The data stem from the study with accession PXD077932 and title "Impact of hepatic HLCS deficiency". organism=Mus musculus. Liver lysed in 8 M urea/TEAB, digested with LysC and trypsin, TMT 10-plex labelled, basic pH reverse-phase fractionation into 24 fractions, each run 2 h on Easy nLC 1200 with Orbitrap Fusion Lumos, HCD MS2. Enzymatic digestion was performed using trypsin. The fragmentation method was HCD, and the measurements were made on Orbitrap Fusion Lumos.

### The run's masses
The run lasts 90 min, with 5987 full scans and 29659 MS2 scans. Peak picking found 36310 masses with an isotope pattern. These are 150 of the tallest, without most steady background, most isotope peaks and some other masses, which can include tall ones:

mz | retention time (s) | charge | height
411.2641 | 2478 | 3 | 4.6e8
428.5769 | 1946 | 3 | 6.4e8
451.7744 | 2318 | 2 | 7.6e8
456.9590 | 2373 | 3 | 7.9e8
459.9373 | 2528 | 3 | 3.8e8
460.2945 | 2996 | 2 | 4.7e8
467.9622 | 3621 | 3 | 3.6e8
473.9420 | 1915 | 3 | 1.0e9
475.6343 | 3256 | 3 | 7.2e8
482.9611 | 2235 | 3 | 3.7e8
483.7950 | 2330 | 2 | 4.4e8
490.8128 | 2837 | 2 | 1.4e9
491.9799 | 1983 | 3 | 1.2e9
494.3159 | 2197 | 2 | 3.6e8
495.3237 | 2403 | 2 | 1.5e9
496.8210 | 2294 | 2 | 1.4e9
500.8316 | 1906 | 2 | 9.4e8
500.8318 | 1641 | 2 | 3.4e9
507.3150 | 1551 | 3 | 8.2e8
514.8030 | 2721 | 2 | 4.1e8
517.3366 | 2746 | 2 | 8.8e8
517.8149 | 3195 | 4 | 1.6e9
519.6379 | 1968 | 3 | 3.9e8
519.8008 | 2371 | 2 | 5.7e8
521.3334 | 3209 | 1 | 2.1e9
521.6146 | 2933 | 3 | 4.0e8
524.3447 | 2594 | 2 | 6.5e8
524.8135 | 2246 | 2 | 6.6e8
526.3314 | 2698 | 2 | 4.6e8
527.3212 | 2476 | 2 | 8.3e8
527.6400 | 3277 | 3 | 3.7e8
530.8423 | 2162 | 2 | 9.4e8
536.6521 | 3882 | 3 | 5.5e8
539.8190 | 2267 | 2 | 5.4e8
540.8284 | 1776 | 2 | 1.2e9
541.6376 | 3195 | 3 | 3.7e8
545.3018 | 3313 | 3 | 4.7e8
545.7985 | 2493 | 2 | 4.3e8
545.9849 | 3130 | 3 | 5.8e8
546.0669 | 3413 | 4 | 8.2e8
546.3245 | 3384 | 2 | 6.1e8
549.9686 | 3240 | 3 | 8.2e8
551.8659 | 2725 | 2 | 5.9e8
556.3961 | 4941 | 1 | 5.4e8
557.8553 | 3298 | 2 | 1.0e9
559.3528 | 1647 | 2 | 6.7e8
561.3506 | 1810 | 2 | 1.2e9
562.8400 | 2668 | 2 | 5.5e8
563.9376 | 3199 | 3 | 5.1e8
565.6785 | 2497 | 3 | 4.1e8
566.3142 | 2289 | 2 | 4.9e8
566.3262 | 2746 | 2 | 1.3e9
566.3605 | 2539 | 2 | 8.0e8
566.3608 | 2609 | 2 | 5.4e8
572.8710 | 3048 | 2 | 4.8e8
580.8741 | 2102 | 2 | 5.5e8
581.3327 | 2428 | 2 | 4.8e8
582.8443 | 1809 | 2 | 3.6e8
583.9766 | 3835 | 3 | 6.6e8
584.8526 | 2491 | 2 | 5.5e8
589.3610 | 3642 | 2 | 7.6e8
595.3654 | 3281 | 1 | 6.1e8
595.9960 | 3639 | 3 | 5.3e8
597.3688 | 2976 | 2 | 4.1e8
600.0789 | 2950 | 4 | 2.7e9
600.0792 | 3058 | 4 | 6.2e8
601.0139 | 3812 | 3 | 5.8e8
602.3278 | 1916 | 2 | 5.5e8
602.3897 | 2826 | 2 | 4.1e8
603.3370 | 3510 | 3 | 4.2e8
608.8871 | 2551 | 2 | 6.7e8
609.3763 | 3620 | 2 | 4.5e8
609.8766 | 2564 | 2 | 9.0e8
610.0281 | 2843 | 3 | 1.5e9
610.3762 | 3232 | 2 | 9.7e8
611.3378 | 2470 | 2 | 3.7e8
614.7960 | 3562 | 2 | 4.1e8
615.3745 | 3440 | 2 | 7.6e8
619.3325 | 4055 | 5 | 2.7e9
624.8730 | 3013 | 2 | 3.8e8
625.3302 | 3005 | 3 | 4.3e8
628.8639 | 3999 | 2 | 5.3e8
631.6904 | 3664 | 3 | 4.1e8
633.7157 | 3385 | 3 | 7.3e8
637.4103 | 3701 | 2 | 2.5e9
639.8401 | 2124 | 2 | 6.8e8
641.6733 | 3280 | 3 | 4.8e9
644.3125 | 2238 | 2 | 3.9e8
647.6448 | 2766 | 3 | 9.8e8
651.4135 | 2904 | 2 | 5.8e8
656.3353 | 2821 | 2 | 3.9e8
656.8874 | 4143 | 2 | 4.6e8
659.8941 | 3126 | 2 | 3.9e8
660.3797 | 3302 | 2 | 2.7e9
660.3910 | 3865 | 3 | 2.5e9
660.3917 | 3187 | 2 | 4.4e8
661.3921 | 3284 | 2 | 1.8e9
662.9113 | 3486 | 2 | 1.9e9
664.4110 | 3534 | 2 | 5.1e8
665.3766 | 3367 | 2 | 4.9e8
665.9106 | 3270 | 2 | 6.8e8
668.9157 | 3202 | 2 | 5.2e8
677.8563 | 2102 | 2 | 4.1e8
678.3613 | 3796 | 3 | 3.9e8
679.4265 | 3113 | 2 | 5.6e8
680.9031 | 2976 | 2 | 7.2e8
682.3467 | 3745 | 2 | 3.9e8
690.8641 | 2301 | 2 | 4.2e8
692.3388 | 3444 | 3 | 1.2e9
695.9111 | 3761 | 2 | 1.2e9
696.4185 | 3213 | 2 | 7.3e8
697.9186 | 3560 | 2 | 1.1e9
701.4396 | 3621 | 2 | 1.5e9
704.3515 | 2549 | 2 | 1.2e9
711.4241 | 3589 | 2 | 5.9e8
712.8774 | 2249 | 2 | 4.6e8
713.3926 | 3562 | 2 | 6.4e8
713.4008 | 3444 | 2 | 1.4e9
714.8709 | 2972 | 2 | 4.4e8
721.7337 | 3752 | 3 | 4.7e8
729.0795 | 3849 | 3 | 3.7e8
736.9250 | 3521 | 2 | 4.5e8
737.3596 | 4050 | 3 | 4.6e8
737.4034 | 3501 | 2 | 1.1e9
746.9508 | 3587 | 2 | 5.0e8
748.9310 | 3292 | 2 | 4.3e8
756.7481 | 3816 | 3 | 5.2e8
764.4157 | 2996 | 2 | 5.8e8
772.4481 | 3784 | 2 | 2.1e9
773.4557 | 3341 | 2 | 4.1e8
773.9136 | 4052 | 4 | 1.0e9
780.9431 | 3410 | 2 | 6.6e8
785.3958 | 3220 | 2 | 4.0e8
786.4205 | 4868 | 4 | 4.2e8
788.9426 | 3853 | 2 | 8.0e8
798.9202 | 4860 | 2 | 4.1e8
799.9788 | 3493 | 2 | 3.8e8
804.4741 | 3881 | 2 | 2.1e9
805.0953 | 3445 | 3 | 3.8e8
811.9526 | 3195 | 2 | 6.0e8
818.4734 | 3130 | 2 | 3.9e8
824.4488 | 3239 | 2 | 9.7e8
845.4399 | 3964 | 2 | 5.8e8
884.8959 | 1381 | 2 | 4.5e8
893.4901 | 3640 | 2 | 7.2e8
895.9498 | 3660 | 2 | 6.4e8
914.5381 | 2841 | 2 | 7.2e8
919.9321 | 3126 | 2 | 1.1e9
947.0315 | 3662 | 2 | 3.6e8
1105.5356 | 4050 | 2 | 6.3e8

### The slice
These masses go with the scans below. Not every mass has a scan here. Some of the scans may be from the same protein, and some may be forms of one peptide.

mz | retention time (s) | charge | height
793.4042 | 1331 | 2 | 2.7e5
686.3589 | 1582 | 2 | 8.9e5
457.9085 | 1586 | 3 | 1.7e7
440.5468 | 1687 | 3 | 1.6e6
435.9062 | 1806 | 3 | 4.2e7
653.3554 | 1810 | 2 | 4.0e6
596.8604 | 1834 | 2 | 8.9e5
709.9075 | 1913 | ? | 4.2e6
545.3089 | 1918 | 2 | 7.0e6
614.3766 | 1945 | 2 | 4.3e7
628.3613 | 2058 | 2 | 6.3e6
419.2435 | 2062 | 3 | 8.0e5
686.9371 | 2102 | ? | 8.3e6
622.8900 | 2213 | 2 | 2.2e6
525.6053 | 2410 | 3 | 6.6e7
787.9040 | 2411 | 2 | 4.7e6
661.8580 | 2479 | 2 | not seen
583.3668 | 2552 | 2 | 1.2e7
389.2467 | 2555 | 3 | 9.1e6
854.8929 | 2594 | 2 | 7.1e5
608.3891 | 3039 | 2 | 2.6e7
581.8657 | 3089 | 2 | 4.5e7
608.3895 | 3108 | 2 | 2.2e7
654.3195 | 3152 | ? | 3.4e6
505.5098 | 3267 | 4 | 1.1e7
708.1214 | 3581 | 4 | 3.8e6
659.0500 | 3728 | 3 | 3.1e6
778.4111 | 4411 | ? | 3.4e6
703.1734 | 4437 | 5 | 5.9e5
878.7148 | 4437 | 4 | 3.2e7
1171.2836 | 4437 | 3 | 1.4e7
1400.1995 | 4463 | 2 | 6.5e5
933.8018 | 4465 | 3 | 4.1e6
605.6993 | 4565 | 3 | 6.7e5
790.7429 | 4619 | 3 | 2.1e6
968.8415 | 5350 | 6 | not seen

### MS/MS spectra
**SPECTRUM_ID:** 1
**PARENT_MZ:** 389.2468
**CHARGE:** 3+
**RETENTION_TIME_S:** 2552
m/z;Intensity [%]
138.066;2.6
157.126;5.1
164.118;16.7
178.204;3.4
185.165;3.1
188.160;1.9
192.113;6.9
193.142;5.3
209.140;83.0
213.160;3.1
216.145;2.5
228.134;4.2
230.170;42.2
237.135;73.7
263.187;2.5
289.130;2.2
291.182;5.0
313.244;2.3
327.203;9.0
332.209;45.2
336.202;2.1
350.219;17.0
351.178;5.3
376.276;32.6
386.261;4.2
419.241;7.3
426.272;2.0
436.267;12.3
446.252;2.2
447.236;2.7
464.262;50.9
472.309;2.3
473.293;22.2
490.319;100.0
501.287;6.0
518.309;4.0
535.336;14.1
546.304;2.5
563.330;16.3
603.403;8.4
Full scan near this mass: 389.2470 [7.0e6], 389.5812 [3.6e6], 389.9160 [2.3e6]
Peak identities:
376.28	y1 +K(tmt)
490.32	y2 +N
603.40	y3 +L
237.14	b2 +HV
350.22	b3 +L
464.26	b4 +N
563.33	b5 +V
472.31	y2-H2O
473.29	y2-NH3
332.21	b3-H2O
446.25	b4-H2O
447.24	b4-NH3
546.30	b5-NH3
209.14	a2
436.27	a4
535.34	a5
185.17	int. VL-CO
213.16	int. VL
228.13	int. LN
327.20	int. VLN
426.27	int. VLNV
230.17	cleaved tag
Proposed sequence: HVLNVLNK(tmt)
Certainty: 0.99
Not ruled out: none found

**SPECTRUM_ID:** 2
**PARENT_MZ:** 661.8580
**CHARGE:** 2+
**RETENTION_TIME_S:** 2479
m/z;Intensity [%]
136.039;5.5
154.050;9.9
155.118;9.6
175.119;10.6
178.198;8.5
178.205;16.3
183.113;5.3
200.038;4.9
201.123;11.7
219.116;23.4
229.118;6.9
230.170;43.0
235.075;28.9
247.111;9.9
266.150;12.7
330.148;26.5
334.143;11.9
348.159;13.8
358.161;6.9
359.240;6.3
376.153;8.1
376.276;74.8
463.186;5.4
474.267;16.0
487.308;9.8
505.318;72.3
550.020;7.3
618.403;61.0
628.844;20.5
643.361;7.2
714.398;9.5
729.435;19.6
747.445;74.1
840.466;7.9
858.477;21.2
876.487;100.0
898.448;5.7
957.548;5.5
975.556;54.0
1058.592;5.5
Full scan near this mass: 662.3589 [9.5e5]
Peak identities:
376.28	y1 +K(tmt)
505.32	y2 +E
618.40	y3 +L
747.45	y4 +E
876.49	y5 +E
975.56	y6 +V
201.12	b2 +IS
348.16	b3 +M(ox)
487.31	y2-H2O
729.44	y4-H2O
858.48	y5-H2O
957.55	y6-H2O
1058.59	y7-CH4SO
183.11	b2-H2O
330.15	b3-H2O
219.12	int. M(ox)V-CO
229.12	int. VE
235.08	int. SM(ox)
247.11	int. M(ox)V
334.14	int. SM(ox)V
358.16	int. VEE
376.15	int. M(ox)VE
463.19	int. SM(ox)VE
230.17	cleaved tag
Proposed sequence: ISM(ox)VEELEK(tmt)
Certainty: 0.99
Not ruled out: none found

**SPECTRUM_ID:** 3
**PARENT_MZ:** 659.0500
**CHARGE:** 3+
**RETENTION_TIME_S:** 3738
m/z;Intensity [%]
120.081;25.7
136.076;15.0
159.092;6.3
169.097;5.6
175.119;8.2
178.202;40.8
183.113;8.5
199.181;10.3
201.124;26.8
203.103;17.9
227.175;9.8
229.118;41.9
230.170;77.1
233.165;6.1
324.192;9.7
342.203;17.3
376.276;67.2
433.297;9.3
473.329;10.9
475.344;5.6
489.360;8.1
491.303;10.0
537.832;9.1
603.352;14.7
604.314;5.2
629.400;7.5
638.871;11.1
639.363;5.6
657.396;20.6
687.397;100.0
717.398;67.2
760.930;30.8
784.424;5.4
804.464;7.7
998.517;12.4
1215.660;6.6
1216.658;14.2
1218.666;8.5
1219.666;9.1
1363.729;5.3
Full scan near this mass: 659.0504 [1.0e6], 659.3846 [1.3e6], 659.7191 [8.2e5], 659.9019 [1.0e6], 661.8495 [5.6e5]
Peak identities:
376.28	y1 +K(tmt)
491.30	y2 +D
717.40	y4 +PE
537.83	y5++ +K(tmt)
603.35	y6++ +M
638.87	y7++ +A
687.40	y8++ +P
760.93	y9++ +F
229.12	b2 +EV
342.20	b3 +L
324.19	b3-H2O
201.12	a2
169.10	int. PA
199.18	int. LL-CO
227.18	int. LL
657.40	int. PAMK(tmt)
120.08	imm. F
230.17	cleaved tag
Proposed sequence: EVLLFPAMK(tmt)PEDK(tmt)
Certainty: 0.99
Not ruled out: none found

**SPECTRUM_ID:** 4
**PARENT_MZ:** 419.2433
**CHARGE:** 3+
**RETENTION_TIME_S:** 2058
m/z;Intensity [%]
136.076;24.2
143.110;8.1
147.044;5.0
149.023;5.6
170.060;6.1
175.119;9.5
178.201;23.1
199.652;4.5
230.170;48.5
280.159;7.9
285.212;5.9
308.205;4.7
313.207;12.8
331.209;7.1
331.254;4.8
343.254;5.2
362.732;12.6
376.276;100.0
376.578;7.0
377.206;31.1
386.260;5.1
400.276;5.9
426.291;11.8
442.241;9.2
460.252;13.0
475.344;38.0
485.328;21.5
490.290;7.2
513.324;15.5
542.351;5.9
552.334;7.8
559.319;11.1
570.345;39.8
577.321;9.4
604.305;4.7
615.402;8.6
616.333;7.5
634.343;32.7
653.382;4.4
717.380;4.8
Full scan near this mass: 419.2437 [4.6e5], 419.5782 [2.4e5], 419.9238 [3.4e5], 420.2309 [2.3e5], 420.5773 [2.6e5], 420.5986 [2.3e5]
Peak identities:
376.28	y1 +K(tmt)
475.34	y2 +V
377.21	b1 +(tmt)-M(ox)
490.29	b2 +L
577.32	b3 +S
634.34	b4 +G
615.40	y4-CH4SO
426.29	b2-CH4SO
513.32	b3-CH4SO
570.35	b4-CH4SO
616.33	b4-H2O
717.38	b5-CH4SO
230.17	cleaved tag
Proposed sequence: (tmt)-M(ox)LSGM(ox)VK(tmt)
Certainty: 0.99
Not ruled out: none found

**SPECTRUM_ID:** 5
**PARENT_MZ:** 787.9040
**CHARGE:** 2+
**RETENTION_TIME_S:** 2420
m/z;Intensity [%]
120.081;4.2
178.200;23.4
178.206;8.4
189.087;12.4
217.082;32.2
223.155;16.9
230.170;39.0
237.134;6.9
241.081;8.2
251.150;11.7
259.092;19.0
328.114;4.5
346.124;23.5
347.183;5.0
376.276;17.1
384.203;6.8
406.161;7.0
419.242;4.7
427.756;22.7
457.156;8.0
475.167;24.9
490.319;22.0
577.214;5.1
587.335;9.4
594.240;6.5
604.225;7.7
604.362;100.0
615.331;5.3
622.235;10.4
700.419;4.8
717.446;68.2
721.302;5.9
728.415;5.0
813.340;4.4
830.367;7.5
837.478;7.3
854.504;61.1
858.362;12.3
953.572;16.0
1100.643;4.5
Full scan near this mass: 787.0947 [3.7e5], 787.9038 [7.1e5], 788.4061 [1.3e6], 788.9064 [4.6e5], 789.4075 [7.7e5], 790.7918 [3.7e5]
Peak identities:
376.28	y1 +K(tmt)
490.32	y2 +N
604.36	y3 +N
717.45	y4 +I
854.50	y5 +H
427.76	y5++
953.57	y6 +V
1100.64	y7 +F
217.08	b2 +SE
346.12	b3 +E
475.17	b4 +E
622.24	b5 +F
721.30	b6 +V
858.36	b7 +H
587.34	y3-NH3
700.42	y4-NH3
837.48	y5-NH3
419.24	y5-NH3++
328.11	b3-H2O
457.16	b4-H2O
604.23	b5-H2O
189.09	a2
594.24	a5
830.37	a7
223.16	int. HI-CO
237.13	int. VH
241.08	int. EE-H2O
251.15	int. HI
259.09	int. EE
384.20	int. FVH
406.16	int. EEF
120.08	imm. F
230.17	cleaved tag
Proposed sequence: SEEEFVHINNK(tmt)
Certainty: 0.99
Not ruled out: none found

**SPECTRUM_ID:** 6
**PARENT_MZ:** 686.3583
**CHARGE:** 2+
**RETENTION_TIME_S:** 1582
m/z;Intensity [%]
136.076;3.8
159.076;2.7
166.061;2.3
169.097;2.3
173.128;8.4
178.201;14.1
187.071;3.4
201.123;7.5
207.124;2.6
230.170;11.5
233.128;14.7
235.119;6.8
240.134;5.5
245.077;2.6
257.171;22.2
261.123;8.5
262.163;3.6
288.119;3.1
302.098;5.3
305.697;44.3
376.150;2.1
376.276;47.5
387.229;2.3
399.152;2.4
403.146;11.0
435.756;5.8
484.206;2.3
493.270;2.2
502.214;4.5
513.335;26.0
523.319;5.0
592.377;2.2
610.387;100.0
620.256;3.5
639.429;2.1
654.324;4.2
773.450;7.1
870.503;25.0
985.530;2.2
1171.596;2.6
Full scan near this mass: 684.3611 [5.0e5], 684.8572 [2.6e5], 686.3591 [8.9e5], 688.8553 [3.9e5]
Peak identities:
376.28	y1 +K(tmt)
513.34	y2 +H
610.39	y3 +P
773.45	y4 +Y
870.50	y5 +P
435.76	y5++
985.53	y6 +D
493.27	y6++
1171.60	y8 +GE
201.12	b2 +VT
502.21	b5 +GED
592.38	y3-H2O
240.13	b3-H2O
484.21	b5-H2O
173.13	a2
159.08	int. TG
187.07	int. GE
207.12	int. PH-CO
233.13	int. PY-CO
235.12	int. PH
245.08	int. ED
261.12	int. PY
288.12	int. TGE
302.10	int. GED
376.15	int. DPY
399.15	int. GEDP
403.15	int. TGED
136.08	imm. Y
230.17	cleaved tag
Proposed sequence: VTGEDPYPHK(tmt)
Certainty: 0.99
Not ruled out: none found

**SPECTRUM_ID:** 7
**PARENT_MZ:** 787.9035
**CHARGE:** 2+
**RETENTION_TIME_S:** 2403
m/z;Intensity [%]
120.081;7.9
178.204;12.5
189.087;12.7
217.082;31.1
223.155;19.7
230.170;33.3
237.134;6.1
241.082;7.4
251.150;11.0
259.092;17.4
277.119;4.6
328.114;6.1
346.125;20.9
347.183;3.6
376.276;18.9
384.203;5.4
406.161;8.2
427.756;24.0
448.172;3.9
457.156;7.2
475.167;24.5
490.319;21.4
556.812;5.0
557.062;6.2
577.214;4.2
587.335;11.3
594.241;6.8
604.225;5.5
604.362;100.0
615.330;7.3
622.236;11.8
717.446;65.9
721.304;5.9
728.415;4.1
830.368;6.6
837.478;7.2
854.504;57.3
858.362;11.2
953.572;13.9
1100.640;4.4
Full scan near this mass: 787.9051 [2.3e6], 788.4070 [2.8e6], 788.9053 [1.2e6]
The same precursor as scan 5 and at about the same time. Recurring here: that scan's y1, y2, y3, y4, y5, y5++, y6 and y7.
Peak identities:
376.28	y1 +K(tmt)
490.32	y2 +N
604.36	y3 +N
717.45	y4 +I
854.50	y5 +H
427.76	y5++
953.57	y6 +V
1100.64	y7 +F
217.08	b2 +SE
346.13	b3 +E
475.17	b4 +E
622.24	b5 +F
721.30	b6 +V
858.36	b7 +H
587.34	y3-NH3
837.48	y5-NH3
328.11	b3-H2O
457.16	b4-H2O
604.23	b5-H2O
189.09	a2
594.24	a5
830.37	a7
223.16	int. HI-CO
237.13	int. VH
241.08	int. EE-H2O
251.15	int. HI
259.09	int. EE
277.12	int. EF
384.20	int. FVH
406.16	int. EEF
120.08	imm. F
230.17	cleaved tag
Proposed sequence: SEEEFVHINNK(tmt)
Certainty: 0.99
Not ruled out: none found

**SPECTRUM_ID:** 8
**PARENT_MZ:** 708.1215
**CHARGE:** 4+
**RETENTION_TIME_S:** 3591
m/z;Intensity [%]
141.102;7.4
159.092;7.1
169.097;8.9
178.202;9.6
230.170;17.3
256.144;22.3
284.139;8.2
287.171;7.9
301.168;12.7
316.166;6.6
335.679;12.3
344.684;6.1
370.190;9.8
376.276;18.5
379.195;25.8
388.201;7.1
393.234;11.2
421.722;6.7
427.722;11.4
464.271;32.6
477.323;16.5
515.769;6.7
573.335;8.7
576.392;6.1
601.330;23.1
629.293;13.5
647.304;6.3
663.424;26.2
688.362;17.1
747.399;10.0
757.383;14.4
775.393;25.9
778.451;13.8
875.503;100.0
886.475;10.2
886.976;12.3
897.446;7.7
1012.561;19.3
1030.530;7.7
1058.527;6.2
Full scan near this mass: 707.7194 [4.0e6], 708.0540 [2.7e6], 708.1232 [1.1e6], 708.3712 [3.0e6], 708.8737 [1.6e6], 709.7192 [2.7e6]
Peak identities:
376.28	y1 +K(tmt)
477.32	y2 +T
576.39	y3 +V
663.42	y4 +S
778.45	y5 +D
875.50	y6 +P
1012.56	y7 +H
886.48	y14++
393.23	b1 +(tmt)-Y
464.27	b2 +A
601.33	b3 +H
301.17	b3++
688.36	b4 +S
344.68	b4++
775.39	b5 +S
388.20	b5++
1058.53	b7 +PW
335.68	b4-H2O++
757.38	b5-H2O
379.20	b5-H2O++
427.72	b6-H2O++
573.34	a3
747.40	a5
1030.53	a7
141.10	int. PA-CO
169.10	int. PA
256.14	int. PW-CO
284.14	int. PW
316.17	int. PAF
647.30	int. PAFTET
159.09	imm. W
230.17	cleaved tag
886.98	y14++ isotope
Proposed sequence: (tmt)-YAHSSPWPAFTETIHPDSVTK(tmt)
Certainty: 0.99
Not ruled out: none found

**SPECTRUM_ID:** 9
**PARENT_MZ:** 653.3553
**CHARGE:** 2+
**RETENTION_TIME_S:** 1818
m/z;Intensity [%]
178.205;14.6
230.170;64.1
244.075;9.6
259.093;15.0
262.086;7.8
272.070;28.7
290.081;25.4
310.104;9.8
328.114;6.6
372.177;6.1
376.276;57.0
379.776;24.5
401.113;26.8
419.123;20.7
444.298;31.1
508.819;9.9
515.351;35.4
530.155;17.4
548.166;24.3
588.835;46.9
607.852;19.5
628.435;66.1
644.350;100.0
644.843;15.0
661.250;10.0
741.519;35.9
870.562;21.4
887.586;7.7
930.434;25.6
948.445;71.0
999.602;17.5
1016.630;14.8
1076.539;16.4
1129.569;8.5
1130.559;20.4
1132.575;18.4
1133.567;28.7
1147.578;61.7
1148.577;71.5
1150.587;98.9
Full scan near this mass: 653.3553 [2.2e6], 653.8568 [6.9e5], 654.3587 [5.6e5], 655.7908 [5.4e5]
Peak identities:
376.28	y1 +K(tmt)
379.78	y4++ +IIR
887.59	y5 +E
444.30	y5++
1016.63	y6 +E
508.82	y6++
588.84	y7++ +C(cam)
290.08	b2 +EC(cam)
419.12	b3 +E
548.17	b4 +E
661.25	b5 +I
930.43	b7 +IR
515.35	y2-NH3
628.44	y3-NH3
741.52	y4-NH3
870.56	y5-NH3
999.60	y6-NH3
272.07	b2-H2O
401.11	b3-H2O
530.16	b4-H2O
262.09	a2
644.35	precursor-H2O++
644.84	precursor-NH3++
259.09	int. EE
372.18	int. EEI
230.17	cleaved tag
Proposed sequence: EC(cam)EEIIRK(tmt)
Certainty: 0.99
Not ruled out: none found

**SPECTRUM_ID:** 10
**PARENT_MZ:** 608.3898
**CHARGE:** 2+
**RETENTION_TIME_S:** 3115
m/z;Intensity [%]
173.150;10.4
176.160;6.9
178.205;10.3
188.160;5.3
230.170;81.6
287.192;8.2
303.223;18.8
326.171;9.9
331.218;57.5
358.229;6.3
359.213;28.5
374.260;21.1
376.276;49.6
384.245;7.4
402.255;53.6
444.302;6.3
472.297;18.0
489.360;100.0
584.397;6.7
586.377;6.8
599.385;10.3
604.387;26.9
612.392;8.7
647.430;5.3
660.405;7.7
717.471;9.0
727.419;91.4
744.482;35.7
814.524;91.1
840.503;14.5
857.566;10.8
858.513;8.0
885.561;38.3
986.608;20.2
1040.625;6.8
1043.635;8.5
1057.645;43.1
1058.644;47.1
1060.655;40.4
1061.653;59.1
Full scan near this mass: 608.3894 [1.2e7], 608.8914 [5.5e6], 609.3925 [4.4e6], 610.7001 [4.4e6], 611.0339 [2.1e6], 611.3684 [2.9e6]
Peak identities:
376.28	y1 +K(tmt)
489.36	y2 +L
604.39	y3 +D
717.47	y4 +L
814.52	y5 +P
885.56	y6 +A
331.22	b1 +(tmt)-T
402.26	b2 +A
612.39	b4 +PL
727.42	b5 +D
840.50	b6 +L
586.38	y3-H2O
384.25	b2-H2O
303.22	a1
374.26	a2
584.40	a4
599.39	precursor-H2O++
326.17	int. PLD
230.17	cleaved tag
Proposed sequence: (tmt)-TAPLDLK(tmt)
Certainty: 0.90
Not ruled out: none found

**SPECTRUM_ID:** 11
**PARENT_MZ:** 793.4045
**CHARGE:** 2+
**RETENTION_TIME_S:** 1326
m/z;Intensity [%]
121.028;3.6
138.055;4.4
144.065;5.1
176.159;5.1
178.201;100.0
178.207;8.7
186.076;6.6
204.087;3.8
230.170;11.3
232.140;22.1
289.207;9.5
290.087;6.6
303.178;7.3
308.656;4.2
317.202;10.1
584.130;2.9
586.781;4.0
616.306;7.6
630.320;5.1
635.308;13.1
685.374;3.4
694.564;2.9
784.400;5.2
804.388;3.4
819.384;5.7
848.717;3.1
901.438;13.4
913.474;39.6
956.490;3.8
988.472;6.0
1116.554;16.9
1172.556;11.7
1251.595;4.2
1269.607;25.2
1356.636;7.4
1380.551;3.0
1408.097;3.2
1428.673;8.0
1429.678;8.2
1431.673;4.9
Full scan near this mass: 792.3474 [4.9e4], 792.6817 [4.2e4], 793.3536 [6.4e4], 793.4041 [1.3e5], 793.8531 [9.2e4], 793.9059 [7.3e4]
Peak identities:
303.18	y2 +QR
630.32	y5 +PTE
804.39	y7 +SS
901.44	y8 +P
988.47	y9 +S
1172.56	y11 +PS
586.78	y11++
1269.61	y12 +P
635.31	y12++
317.20	b1 +(tmt)-S
685.37	b5
956.49	b8 +PSS
1251.60	y12-H2O
289.21	a1
784.40	precursor-H2O++
230.17	cleaved tag
Proposed sequence: (tmt)-SPPSSPSSPTEQR
Certainty: 0.99
Not ruled out: none found

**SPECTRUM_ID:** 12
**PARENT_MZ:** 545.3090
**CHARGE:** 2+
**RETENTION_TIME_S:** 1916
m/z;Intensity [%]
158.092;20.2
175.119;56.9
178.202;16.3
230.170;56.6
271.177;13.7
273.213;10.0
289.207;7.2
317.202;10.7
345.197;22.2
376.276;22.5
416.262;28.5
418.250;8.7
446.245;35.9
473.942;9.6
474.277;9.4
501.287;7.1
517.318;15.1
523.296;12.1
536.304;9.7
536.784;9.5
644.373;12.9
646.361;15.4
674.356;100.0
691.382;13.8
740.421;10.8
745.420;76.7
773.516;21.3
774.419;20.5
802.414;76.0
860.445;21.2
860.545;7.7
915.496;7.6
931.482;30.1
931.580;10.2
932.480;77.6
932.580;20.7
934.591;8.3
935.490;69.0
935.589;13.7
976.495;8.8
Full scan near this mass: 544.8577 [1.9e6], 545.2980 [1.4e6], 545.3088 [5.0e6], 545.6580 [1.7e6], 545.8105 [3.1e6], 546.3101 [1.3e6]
Peak identities:
175.12	y1 +R
416.26	y3 +QL
644.37	y5 +VE
745.42	y6 +T
345.20	b1 +(tmt)-D
446.25	b2 +T
674.36	b4 +VE
802.41	b5 +Q
915.50	b6 +L
158.09	y1-NH3
271.18	y2-NH3
317.20	a1
418.25	a2
517.32	a3
646.36	a4
774.42	a5
536.30	precursor-H2O++
230.17	cleaved tag
Proposed sequence: (tmt)-DTVEQLR
Certainty: 0.90
Not ruled out: none found

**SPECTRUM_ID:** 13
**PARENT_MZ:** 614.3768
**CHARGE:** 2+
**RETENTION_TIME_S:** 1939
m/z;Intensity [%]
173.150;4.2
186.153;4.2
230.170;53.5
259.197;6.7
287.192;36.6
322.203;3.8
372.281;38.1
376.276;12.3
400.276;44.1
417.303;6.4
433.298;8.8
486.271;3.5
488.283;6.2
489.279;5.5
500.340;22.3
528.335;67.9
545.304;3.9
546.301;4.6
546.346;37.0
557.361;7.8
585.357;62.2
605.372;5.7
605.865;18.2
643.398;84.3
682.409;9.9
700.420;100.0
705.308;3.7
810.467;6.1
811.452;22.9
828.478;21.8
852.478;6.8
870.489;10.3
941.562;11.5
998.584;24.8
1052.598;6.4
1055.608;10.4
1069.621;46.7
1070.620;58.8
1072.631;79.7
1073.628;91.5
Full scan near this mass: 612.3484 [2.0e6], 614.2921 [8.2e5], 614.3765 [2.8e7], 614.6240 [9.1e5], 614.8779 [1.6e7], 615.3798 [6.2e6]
Peak identities:
376.28	y1 +K(tmt)
433.30	y2 +G
828.48	y7
941.56	y8 +L
287.19	b1 +(tmt)-G
400.28	b2 +L
852.48	b8
810.47	y7-H2O
811.45	y7-NH3
259.20	a1
372.28	a2
605.37	precursor-H2O++
605.87	precursor-NH3++
230.17	cleaved tag
Proposed sequence: (tmt)-GLPSGGPGK(tmt)
Certainty: 0.60
Not ruled out: other, probability 0.40

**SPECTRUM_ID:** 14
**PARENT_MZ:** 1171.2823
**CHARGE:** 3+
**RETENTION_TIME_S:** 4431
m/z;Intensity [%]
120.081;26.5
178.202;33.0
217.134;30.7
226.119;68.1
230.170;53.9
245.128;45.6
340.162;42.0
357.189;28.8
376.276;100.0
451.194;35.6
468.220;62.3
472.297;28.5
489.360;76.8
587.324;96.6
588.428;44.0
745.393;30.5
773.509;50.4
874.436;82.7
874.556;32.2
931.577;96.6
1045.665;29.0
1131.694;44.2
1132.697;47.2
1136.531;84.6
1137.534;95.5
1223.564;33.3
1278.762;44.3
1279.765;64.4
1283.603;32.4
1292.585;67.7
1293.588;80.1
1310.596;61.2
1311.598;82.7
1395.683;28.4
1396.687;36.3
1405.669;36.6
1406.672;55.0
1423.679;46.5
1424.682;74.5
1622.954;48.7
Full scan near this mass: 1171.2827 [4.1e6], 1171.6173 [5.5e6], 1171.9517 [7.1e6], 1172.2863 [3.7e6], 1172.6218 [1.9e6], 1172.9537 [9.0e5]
Peak identities:
376.28	y1 +K(tmt)
489.36	y2 +I
588.43	y3 +V
773.51	y5 +GQ
874.56	y6 +T
931.58	y7 +G
1131.69	y9 +SL
1278.76	y10 +F
472.30	b2 +(tmt)-LE
587.32	b3 +D
745.39	b5 +GT
874.44	b6 +E
1136.53	b8 +FD
1223.56	b9 +S
1310.60	b10 +S
1423.68	b11 +L
1292.59	b10-H2O
1405.67	b11-H2O
1395.68	a11
217.13	int. PF-CO
226.12	int. PQ
245.13	int. PF
340.16	int. PQN
468.22	int. PQNQ
120.08	imm. F
230.17	cleaved tag
1132.70	y9 isotope
1137.53	b8 isotope
1279.77	y10 isotope
1293.59	b10-H2O isotope
1311.60	b10 isotope
1396.69	a11 isotope
1406.67	b11-H2O isotope
1424.68	b11 isotope
Proposed sequence: (tmt)-LEDGTEFDSSLPQNQPFVFSLGTGQVIK(tmt)
Certainty: 0.99
Not ruled out: none found

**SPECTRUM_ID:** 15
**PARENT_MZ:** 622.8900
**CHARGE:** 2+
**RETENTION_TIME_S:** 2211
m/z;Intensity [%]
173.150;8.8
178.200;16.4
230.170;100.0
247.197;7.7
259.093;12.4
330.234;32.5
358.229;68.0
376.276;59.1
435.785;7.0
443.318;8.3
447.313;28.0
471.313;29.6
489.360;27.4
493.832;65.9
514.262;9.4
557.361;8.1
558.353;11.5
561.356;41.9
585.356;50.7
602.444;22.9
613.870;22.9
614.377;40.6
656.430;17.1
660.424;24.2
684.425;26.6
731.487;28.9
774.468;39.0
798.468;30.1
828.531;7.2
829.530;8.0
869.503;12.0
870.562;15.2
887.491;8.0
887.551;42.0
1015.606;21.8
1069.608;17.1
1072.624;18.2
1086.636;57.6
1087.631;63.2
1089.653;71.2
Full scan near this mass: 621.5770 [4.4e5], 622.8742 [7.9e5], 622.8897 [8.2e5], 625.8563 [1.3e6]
Peak identities:
376.28	y1 +K(tmt)
447.31	y2 +A
561.36	y3 +N
660.42	y4 +V
774.47	y5 +N
887.55	y6 +L
358.23	b1 +(tmt)-Q
471.31	b2 +L
585.36	b3 +N
684.43	b4 +V
798.47	b5 +N
869.50	b6 +A
330.23	a1
443.32	a2
557.36	a3
656.43	a4
614.38	precursor-NH3++
230.17	cleaved tag
Proposed sequence: (tmt)-QLNVNAK(tmt)
Certainty: 0.99
Not ruled out: none found

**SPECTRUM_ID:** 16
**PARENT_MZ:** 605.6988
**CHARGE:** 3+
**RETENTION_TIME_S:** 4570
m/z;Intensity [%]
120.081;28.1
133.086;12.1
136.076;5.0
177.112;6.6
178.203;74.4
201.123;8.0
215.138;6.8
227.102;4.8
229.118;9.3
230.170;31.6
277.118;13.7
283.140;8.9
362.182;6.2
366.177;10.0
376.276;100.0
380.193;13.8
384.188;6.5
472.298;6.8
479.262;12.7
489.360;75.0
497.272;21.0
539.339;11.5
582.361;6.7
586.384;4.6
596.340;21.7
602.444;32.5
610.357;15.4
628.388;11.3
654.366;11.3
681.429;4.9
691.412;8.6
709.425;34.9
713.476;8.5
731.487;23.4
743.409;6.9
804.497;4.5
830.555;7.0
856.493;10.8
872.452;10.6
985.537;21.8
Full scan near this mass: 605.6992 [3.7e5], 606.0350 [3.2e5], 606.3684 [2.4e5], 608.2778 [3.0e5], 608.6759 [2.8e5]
Peak identities:
376.28	y1 +K(tmt)
489.36	y2 +L
602.44	y3 +L
731.49	y4 +E
830.56	y5 +V
497.27	b6
610.36	b7 +L
709.43	b8 +V
856.49	b9 +F
985.54	b10 +E
713.48	y4-H2O
479.26	b6-H2O
691.41	b8-H2O
582.36	a7
681.43	a8
201.12	int. EV-CO
215.14	int. TL
229.12	int. EV
277.12	int. FE
283.14	int. PGGA
384.19	int. PGGAT
120.08	imm. F
230.17	cleaved tag
Proposed sequence: IPGGATLVFEVELLK(tmt)
Certainty: 0.99
Not ruled out: none found

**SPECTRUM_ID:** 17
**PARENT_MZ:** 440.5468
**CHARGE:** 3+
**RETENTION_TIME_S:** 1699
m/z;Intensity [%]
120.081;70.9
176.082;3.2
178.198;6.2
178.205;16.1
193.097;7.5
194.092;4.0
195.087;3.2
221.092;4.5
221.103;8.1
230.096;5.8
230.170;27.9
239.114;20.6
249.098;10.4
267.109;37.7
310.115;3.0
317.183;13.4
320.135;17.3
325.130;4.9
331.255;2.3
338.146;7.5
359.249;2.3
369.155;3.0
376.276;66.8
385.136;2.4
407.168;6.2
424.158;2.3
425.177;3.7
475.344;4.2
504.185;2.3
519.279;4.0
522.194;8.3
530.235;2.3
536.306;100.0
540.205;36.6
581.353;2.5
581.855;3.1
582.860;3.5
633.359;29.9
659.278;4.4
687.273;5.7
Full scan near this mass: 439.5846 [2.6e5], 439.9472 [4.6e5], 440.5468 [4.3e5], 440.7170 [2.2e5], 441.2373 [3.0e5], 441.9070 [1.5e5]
Peak identities:
376.28	y1 +K(tmt)
536.31	y2 +C(cam)
633.36	y3 +P
317.18	y3++
267.11	b2 +HE
338.15	b3 +A
425.18	b4 +S
540.21	b5 +D
687.27	b6 +F
359.25	y1-NH3
519.28	y2-NH3
249.10	b2-H2O
320.14	b3-H2O
407.17	b4-H2O
522.19	b5-H2O
239.11	a2
659.28	a6
120.08	imm. F
230.17	cleaved tag
Proposed sequence: HEASDFPC(cam)K(tmt)
Certainty: 0.99
Not ruled out: none found

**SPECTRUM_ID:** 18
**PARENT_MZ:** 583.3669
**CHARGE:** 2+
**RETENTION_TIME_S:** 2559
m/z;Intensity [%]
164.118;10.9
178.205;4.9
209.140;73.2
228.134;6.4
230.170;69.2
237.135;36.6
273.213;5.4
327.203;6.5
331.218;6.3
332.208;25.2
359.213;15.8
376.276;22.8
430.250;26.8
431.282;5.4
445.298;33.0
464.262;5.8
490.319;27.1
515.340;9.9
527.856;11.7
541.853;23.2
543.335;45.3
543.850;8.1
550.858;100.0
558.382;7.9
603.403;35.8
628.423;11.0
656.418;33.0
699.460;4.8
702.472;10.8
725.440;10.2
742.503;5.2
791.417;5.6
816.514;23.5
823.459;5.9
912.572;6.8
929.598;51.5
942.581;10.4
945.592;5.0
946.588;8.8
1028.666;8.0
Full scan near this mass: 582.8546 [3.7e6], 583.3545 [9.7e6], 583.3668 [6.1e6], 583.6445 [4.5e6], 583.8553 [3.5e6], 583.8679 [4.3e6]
The same neutral mass as scan 1, at another charge and at about the same time. Recurring here: scan 1's b2, b4, y1, y2 and y3.
Peak identities:
376.28	y1 +K(tmt)
490.32	y2 +N
603.40	y3 +L
702.47	y4 +V
816.51	y5 +N
929.60	y6 +L
1028.67	y7 +V
237.14	b2 +HV
464.26	b4 +LN
912.57	y6-NH3
332.21	b3-H2O
209.14	a2
327.20	int. VLN
230.17	cleaved tag
Proposed sequence: HVLNVLNK(tmt)
Certainty: 0.99
Not ruled out: none found

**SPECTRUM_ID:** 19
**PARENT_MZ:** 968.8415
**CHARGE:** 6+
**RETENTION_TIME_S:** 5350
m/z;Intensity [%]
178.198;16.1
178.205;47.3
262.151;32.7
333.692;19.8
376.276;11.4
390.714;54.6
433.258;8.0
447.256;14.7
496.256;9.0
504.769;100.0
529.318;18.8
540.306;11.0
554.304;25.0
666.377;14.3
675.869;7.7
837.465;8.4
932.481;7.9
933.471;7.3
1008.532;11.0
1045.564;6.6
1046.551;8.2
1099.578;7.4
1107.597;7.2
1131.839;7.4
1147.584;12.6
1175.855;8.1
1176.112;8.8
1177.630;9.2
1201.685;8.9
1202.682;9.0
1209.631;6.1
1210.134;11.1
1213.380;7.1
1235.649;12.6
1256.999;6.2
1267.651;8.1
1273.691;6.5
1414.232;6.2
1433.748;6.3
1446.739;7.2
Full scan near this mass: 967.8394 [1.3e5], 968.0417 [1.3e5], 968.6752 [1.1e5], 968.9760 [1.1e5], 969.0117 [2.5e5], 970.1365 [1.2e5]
Peak identities: nothing assigned
Proposed sequence: no peptide assigned

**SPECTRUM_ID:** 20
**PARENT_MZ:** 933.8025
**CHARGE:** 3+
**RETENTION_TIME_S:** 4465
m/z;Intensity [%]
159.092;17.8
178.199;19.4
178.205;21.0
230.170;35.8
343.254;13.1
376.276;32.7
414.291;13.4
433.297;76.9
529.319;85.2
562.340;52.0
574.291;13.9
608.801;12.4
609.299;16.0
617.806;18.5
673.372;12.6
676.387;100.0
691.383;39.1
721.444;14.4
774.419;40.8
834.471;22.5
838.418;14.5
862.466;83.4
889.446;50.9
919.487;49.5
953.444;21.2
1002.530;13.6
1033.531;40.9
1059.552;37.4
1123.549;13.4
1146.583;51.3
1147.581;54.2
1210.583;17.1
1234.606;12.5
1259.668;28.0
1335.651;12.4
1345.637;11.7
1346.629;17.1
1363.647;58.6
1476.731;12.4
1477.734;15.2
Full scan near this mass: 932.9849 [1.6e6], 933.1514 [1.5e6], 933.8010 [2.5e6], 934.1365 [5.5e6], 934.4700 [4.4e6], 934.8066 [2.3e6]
Peak identities:
376.28	y1 +K(tmt)
433.30	y2 +G
562.34	y3 +E
691.38	y4 +E
838.42	y5 +M(ox)
953.44	y6 +D
1123.55	y8 +GL
1210.58	y9 +S
343.25	b1 +(tmt)-L
414.29	b2 +A
529.32	b3 +D
676.39	b4 +F
862.47	b5 +W
919.49	b6 +G
1033.53	b7 +N
1147.58	b8 +N
1234.61	b9 +S
1363.65	b10 +E
1476.73	b11 +I
673.37	y4-H2O
774.42	y5-CH4SO
889.45	y6-CH4SO
1002.53	y7-CH4SO
1059.55	y8-CH4SO
1146.58	y9-CH4SO
1259.67	y10-CH4SO
1345.64	b10-H2O
1346.63	b10-NH3
834.47	a5
1335.65	a10
159.09	imm. W
230.17	cleaved tag
1477.73	b11 isotope
Proposed sequence: (tmt)-LADFWGNNSEILSGLDM(ox)EEGK(tmt)
Certainty: 0.99
Not ruled out: none found

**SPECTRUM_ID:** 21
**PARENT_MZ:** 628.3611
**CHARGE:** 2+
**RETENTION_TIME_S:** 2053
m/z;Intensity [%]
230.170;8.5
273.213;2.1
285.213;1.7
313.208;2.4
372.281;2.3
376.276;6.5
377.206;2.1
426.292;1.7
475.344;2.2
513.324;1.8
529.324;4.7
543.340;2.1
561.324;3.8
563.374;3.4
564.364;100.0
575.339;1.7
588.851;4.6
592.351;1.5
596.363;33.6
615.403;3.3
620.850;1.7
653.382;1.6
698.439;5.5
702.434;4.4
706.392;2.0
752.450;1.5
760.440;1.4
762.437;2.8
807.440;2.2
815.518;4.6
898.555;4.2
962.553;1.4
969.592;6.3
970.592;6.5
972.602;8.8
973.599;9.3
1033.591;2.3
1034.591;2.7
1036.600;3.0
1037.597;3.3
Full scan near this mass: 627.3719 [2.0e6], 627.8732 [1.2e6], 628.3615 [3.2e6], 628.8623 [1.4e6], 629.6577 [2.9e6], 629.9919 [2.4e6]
Same neutral mass as scan 4, in a different charge state and at about the same time. Recurring here: scan 4's b1, y1 and y2.
Peak identities:
376.28	y1 +K(tmt)
475.34	y2 +V
377.21	b1 +(tmt)-M(ox)
615.40	y4-CH4SO
702.43	y5-CH4SO
815.52	y6-CH4SO
426.29	b2-CH4SO
513.32	b3-CH4SO
596.36	precursor-CH4SO++
230.17	cleaved tag
Proposed sequence: (tmt)-M(ox)LSGM(ox)VK(tmt)
Certainty: 0.90
Not ruled out: none found

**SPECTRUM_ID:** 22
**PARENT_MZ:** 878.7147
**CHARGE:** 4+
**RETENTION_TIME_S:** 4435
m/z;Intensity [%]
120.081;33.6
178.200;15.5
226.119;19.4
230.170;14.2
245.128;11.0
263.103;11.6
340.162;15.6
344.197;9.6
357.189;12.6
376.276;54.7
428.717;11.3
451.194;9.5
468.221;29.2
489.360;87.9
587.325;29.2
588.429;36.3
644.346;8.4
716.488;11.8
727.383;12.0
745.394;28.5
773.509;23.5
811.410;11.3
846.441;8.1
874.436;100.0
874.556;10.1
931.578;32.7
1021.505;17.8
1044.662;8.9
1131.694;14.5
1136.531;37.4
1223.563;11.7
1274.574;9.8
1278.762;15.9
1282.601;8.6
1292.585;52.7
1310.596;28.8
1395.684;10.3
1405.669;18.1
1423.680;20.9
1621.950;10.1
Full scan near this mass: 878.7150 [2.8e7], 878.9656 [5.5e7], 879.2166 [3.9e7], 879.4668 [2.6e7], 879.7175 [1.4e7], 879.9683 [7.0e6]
The same neutral mass as scan 14, in a different charge state and at about the same time. The peaks in common include scan 14's y1, y2, y3, y5, y6, y7, y9 and y10.
Peak identities:
376.28	y1 +K(tmt)
489.36	y2 +I
588.43	y3 +V
716.49	y4 +Q
773.51	y5 +G
874.56	y6 +T
931.58	y7 +G
1044.66	y8 +L
1131.69	y9 +S
1278.76	y10 +F
1621.95	y13 +PFV
587.33	b3 +(tmt)-LED
644.35	b4 +G
745.39	b5 +T
874.44	b6 +E
1021.51	b7 +F
1136.53	b8 +D
1223.56	b9 +S
1310.60	b10 +S
1423.68	b11 +L
727.38	b5-H2O
1292.59	b10-H2O
1405.67	b11-H2O
846.44	a6
1282.60	a10
1395.68	a11
226.12	int. PQ
245.13	int. PF
263.10	int. FD
340.16	int. PQN
344.20	int. PFV
468.22	int. PQNQ
120.08	imm. F
230.17	cleaved tag
Proposed sequence: (tmt)-LEDGTEFDSSLPQNQPFVFSLGTGQVIK(tmt)
Certainty: 0.99
Not ruled out: none found

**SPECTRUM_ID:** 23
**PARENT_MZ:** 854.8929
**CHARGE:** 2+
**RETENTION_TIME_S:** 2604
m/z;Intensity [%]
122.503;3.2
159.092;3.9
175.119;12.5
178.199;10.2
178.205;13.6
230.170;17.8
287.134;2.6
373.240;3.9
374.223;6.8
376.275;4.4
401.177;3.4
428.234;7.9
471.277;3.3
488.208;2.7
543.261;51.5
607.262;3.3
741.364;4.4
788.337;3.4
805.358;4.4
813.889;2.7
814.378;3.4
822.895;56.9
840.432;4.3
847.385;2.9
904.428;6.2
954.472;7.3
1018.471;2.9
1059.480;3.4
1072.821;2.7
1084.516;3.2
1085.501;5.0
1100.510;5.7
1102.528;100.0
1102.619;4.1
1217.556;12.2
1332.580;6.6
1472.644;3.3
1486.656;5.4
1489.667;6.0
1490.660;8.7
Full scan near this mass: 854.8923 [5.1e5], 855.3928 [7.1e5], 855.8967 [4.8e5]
Peak identities:
175.12	y1 +R
1102.53	y9
1217.56	y10 +D
1332.58	y11 +D
607.26	b3 +(tmt)-M(ox)DD
805.36	b5 +PT
904.43	b6 +V
1018.47	b7 +N
287.13	y2-NH3
401.18	y3-NH3
488.21	y4-NH3
788.34	y6-NH3
1084.52	y9-H2O
1085.50	y9-NH3
428.23	b2-CH4SO
543.26	b3-CH4SO
741.36	b5-CH4SO
840.43	b6-CH4SO
954.47	b7-CH4SO
822.90	precursor-CH4SO++
159.09	imm. W
230.17	cleaved tag
Proposed sequence: (tmt)-M(ox)DDPTVNWSNER
Certainty: 0.99
Not ruled out: none found

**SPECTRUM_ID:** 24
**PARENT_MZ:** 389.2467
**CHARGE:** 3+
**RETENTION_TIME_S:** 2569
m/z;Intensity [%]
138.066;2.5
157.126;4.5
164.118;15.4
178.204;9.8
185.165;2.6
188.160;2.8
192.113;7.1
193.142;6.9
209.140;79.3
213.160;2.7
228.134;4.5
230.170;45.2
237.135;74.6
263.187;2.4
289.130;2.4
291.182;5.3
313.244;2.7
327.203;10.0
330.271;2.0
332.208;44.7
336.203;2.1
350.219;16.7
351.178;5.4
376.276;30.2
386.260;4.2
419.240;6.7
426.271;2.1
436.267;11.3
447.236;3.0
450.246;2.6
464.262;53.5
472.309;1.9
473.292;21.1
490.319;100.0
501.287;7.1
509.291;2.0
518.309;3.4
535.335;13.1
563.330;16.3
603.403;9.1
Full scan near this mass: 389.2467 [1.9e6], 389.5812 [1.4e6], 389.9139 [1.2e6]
The same precursor as scan 1 and at about the same time. The peaks in common include scan 1's b2, b3, b4, b5, y1, y2 and y3.
Peak identities:
376.28	y1 +K(tmt)
490.32	y2 +N
603.40	y3 +L
237.14	b2 +HV
350.22	b3 +L
464.26	b4 +N
563.33	b5 +V
472.31	y2-H2O
473.29	y2-NH3
332.21	b3-H2O
447.24	b4-NH3
209.14	a2
436.27	a4
535.34	a5
185.17	int. VL-CO
213.16	int. VL
228.13	int. LN
327.20	int. VLN
426.27	int. VLNV
230.17	cleaved tag
Proposed sequence: HVLNVLNK(tmt)
Certainty: 0.99
Not ruled out: none found

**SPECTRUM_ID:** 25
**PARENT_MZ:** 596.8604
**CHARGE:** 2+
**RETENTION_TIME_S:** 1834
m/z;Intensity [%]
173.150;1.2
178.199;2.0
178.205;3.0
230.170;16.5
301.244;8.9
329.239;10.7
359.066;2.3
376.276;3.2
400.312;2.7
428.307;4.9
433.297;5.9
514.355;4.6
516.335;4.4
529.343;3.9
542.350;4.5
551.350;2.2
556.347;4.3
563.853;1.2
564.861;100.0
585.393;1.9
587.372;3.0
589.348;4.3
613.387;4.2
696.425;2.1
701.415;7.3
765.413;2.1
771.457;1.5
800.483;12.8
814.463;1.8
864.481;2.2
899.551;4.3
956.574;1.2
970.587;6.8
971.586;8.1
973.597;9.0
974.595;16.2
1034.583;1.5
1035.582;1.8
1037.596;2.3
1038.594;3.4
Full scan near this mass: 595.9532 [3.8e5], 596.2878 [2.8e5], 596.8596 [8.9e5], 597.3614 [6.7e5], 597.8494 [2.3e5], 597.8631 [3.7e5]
Peak identities:
376.28	y1 +K(tmt)
433.30	y2 +G
765.41	y5 +NAM(ox)
864.48	y6 +V
329.24	b1 +(tmt)-V
428.31	b2 +V
542.35	b3 +N
613.39	b4 +A
516.34	y3-CH4SO
587.37	y4-CH4SO
701.42	y5-CH4SO
800.48	y6-CH4SO
696.43	b5-CH4SO
301.24	a1
400.31	a2
514.36	a3
585.39	a4
564.86	precursor-CH4SO++
230.17	cleaved tag
Proposed sequence: (tmt)-VVNAM(ox)GK(tmt)
Certainty: 0.99
Not ruled out: none found

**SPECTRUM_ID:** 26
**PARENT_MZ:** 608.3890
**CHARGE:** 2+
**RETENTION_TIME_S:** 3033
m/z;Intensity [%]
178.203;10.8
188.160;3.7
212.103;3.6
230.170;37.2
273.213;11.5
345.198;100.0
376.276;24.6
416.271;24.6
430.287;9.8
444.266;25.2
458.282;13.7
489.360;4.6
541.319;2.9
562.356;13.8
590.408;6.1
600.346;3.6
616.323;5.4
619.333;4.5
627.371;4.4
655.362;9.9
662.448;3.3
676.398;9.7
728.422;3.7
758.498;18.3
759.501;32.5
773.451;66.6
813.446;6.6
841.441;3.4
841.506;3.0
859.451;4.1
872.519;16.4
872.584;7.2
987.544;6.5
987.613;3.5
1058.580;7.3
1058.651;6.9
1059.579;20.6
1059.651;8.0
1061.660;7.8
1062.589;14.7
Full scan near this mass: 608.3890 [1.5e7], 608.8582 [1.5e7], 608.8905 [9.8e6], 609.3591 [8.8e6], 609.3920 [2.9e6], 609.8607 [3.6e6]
Peak identities:
376.28	y1 +K(tmt)
489.36	y2 +L
590.41	y3 +T
758.50	y5 +PA
345.20	b1 +(tmt)-D
458.28	b2 +I
430.29	a2
230.17	cleaved tag
Proposed sequence: (tmt)-DIPATLK(tmt)
Certainty: 0.99
Not ruled out: none found

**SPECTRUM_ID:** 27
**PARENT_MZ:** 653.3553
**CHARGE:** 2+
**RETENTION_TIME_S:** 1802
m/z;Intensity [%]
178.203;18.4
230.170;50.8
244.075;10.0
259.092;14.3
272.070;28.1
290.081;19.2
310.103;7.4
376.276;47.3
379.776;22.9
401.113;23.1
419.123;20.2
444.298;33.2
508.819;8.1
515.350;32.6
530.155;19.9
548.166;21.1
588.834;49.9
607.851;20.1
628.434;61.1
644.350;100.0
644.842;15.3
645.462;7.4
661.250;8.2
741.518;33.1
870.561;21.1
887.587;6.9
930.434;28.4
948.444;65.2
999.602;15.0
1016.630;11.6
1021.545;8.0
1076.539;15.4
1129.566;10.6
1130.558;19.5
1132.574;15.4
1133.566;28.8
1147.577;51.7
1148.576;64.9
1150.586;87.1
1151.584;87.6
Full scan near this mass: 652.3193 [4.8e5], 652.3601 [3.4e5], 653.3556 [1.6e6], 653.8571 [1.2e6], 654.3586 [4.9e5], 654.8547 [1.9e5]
The same precursor as scan 9 and at about the same time. The peaks in common include that scan's b7, y1, y4++, y5, y5++, y6, y6++ and y7++.
Peak identities:
376.28	y1 +K(tmt)
645.46	y3 +IR
379.78	y4++ +I
887.59	y5 +E
444.30	y5++
1016.63	y6 +E
508.82	y6++
588.83	y7++ +C(cam)
290.08	b2 +EC(cam)
419.12	b3 +E
548.17	b4 +E
661.25	b5 +I
930.43	b7 +IR
515.35	y2-NH3
628.43	y3-NH3
741.52	y4-NH3
870.56	y5-NH3
999.60	y6-NH3
272.07	b2-H2O
401.11	b3-H2O
530.16	b4-H2O
644.35	precursor-H2O++
644.84	precursor-NH3++
259.09	int. EE
230.17	cleaved tag
Proposed sequence: EC(cam)EEIIRK(tmt)
Certainty: 0.99
Not ruled out: none found

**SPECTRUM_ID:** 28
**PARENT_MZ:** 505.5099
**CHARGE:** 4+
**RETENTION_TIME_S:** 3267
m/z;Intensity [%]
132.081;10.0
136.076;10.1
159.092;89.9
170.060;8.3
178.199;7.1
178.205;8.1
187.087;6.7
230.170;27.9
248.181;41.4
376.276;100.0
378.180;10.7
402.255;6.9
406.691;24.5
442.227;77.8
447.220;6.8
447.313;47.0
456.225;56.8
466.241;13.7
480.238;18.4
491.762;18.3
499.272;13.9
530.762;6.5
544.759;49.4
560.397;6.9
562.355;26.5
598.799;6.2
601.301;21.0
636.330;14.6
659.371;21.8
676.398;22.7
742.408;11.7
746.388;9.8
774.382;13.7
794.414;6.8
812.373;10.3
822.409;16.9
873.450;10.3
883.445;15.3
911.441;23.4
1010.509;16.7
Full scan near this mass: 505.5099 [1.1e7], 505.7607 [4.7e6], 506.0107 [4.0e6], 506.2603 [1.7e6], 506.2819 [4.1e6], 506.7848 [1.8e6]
Peak identities:
376.28	y1 +K(tmt)
562.36	y2 +W
676.40	y3 +N
378.18	b5++
812.37	b6 +G
406.69	b6++
911.44	b7 +V
456.23	b7++
1010.51	b8 +V
598.80	b9++ +W
659.37	y3-NH3
447.22	b7-H2O++
883.45	a7
159.09	imm. W
230.17	cleaved tag
Proposed sequence: (tmt)-HGTDDGVVWM(ox)NWK(tmt)
Certainty: 0.99
Not ruled out: none found

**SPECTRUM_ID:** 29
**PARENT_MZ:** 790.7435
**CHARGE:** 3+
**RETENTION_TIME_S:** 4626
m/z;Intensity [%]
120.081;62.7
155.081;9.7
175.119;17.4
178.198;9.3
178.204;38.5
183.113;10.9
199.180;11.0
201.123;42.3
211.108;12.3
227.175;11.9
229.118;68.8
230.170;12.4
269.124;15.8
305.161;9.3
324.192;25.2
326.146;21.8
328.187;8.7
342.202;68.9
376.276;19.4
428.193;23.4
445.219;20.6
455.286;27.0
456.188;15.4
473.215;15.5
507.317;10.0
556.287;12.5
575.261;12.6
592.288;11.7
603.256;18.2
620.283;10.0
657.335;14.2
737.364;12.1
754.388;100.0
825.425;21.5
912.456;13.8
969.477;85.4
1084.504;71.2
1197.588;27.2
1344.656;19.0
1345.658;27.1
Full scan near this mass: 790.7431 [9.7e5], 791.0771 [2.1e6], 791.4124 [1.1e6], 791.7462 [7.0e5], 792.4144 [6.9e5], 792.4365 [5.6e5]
Peak identities:
175.12	y1 +R
556.29	y4 +SFF
657.34	y5 +T
754.39	y6 +P
825.43	y7 +A
912.46	y8 +S
969.48	y9 +G
1084.50	y10 +D
1197.59	y11 +I
1344.66	y12 +F
229.12	b2 +EV
342.20	b3 +L
455.29	b4 +L
305.16	y2-NH3
737.36	y6-NH3
211.11	b2-H2O
324.19	b3-H2O
201.12	a2
155.08	int. PG
199.18	int. LL-CO
227.18	int. LL
269.12	int. PGN
326.15	int. PGNG
473.22	int. PGNGF
620.28	int. PGNGFF
120.08	imm. F
1345.66	y12 isotope
Proposed sequence: EVLLVPGNGFFIDGSAPTSFFR
Certainty: 0.99
Not ruled out: none found

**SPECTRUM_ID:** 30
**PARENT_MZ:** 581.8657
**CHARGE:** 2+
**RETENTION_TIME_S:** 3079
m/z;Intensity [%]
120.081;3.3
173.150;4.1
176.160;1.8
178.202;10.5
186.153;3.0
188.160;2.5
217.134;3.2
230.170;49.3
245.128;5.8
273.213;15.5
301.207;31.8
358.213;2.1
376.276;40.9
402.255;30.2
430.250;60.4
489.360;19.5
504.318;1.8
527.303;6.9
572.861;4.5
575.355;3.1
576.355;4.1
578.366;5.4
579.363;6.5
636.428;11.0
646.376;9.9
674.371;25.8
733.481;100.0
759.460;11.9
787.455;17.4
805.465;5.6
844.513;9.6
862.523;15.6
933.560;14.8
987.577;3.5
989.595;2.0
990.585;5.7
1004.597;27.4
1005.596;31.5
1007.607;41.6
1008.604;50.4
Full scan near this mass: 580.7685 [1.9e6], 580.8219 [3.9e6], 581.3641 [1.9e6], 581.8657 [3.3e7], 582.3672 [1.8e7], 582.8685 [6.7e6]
Peak identities: nothing assigned
Proposed sequence: no peptide assigned

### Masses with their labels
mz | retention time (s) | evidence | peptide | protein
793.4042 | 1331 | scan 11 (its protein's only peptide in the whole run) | (tmt)-SPPSSPSSPTEQR | Ppp1r37 (rests on one peptide)
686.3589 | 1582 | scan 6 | VTGEDPYPHK(tmt) | Kars1
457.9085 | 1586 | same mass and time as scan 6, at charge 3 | VTGEDPYPHK(tmt) | Kars1
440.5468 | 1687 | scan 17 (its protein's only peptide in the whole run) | HEASDFPC(cam)K(tmt) | Ptpn1 (rests on one peptide)
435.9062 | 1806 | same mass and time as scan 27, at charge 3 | EC(cam)EEIIRK(tmt) | Fgb
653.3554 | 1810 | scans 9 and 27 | EC(cam)EEIIRK(tmt) | Fgb
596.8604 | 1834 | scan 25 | (tmt)-VVNAM(ox)GK(tmt) | Lims1
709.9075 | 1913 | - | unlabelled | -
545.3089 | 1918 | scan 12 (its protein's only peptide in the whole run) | (tmt)-DTVEQLR | Mars1 (rests on one peptide)
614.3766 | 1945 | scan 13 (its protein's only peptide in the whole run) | (tmt)-GLPSGGPGK(tmt) (uncertain) | Uncharacterized protein C15orf39 homolog (Q3TEI4), if the peptide is right (rests on one peptide)
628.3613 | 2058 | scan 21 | (tmt)-M(ox)LSGM(ox)VK(tmt) | Kars1
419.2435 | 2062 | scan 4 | (tmt)-M(ox)LSGM(ox)VK(tmt) | Kars1
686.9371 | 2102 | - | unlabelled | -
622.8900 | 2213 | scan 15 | (tmt)-QLNVNAK(tmt) | Gspt1
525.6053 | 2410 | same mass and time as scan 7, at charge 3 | SEEEFVHINNK(tmt) | Kars1
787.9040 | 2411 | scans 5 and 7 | SEEEFVHINNK(tmt) | Kars1
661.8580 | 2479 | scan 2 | ISM(ox)VEELEK(tmt) | Kars1
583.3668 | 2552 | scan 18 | HVLNVLNK(tmt) | Gss
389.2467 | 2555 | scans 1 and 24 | HVLNVLNK(tmt) | Gss
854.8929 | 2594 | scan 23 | (tmt)-M(ox)DDPTVNWSNER | Gspt1
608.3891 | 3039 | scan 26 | (tmt)-DIPATLK(tmt) | Hnmt
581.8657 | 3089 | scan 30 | unlabelled | -
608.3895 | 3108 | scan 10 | (tmt)-TAPLDLK(tmt) | Hnmt
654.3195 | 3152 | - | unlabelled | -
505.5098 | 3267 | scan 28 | (tmt)-HGTDDGVVWM(ox)NWK(tmt) | Fgb
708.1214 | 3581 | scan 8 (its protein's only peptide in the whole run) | (tmt)-YAHSSPWPAFTETIHPDSVTK(tmt) | Msrb1 (rests on one peptide)
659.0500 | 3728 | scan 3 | EVLLFPAMK(tmt)PEDK(tmt) | Kars1
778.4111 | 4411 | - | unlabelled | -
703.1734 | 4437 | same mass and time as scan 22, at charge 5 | (tmt)-LEDGTEFDSSLPQNQPFVFSLGTGQVIK(tmt) | Fkbp2
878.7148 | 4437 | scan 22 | (tmt)-LEDGTEFDSSLPQNQPFVFSLGTGQVIK(tmt) | Fkbp2
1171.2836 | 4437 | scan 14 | (tmt)-LEDGTEFDSSLPQNQPFVFSLGTGQVIK(tmt) | Fkbp2
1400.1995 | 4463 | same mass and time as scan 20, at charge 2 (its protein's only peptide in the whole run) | (tmt)-LADFWGNNSEILSGLDM(ox)EEGK(tmt) | Tango2 (rests on one peptide)
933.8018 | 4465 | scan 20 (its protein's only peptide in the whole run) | (tmt)-LADFWGNNSEILSGLDM(ox)EEGK(tmt) | Tango2 (rests on one peptide)
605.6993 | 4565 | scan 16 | IPGGATLVFEVELLK(tmt) | Fkbp2
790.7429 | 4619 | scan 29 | EVLLVPGNGFFIDGSAPTSFFR | Aadat
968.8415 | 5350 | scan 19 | unlabelled | -

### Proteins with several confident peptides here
- Scans 2, 3, 4, 5, 6, 7 and 21: 5 peptides of Lysine--tRNA ligase (Kars1, Q99MN1). These scans cover residues 87-96, 163-173, 355-361, 392-400 and 564-576 of its 595 residues.
- Scans 9, 27 and 28: 2 peptides of Fibrinogen beta chain (Fgb, Q8K0E8). These scans cover residues 230-237 and 449-461 of its 481 residues.
- Scans 10 and 26: 2 peptides of Histamine N-methyltransferase (Hnmt, Q91VF2). These scans cover residues 151-157 and 254-260 of its 295 residues.
- Scans 14, 16 and 22: 2 peptides of Peptidyl-prolyl cis-trans isomerase FKBP2 (Fkbp2, P45878). These scans cover residues 58-85 and 119-133 of its 140 residues.
- Scans 15 and 23: 2 peptides of Eukaryotic peptide chain release factor GTP-binding subunit ERF3A (Gspt1, Q8R050). These scans cover residues 68-74 and 359-370 of its 636 residues.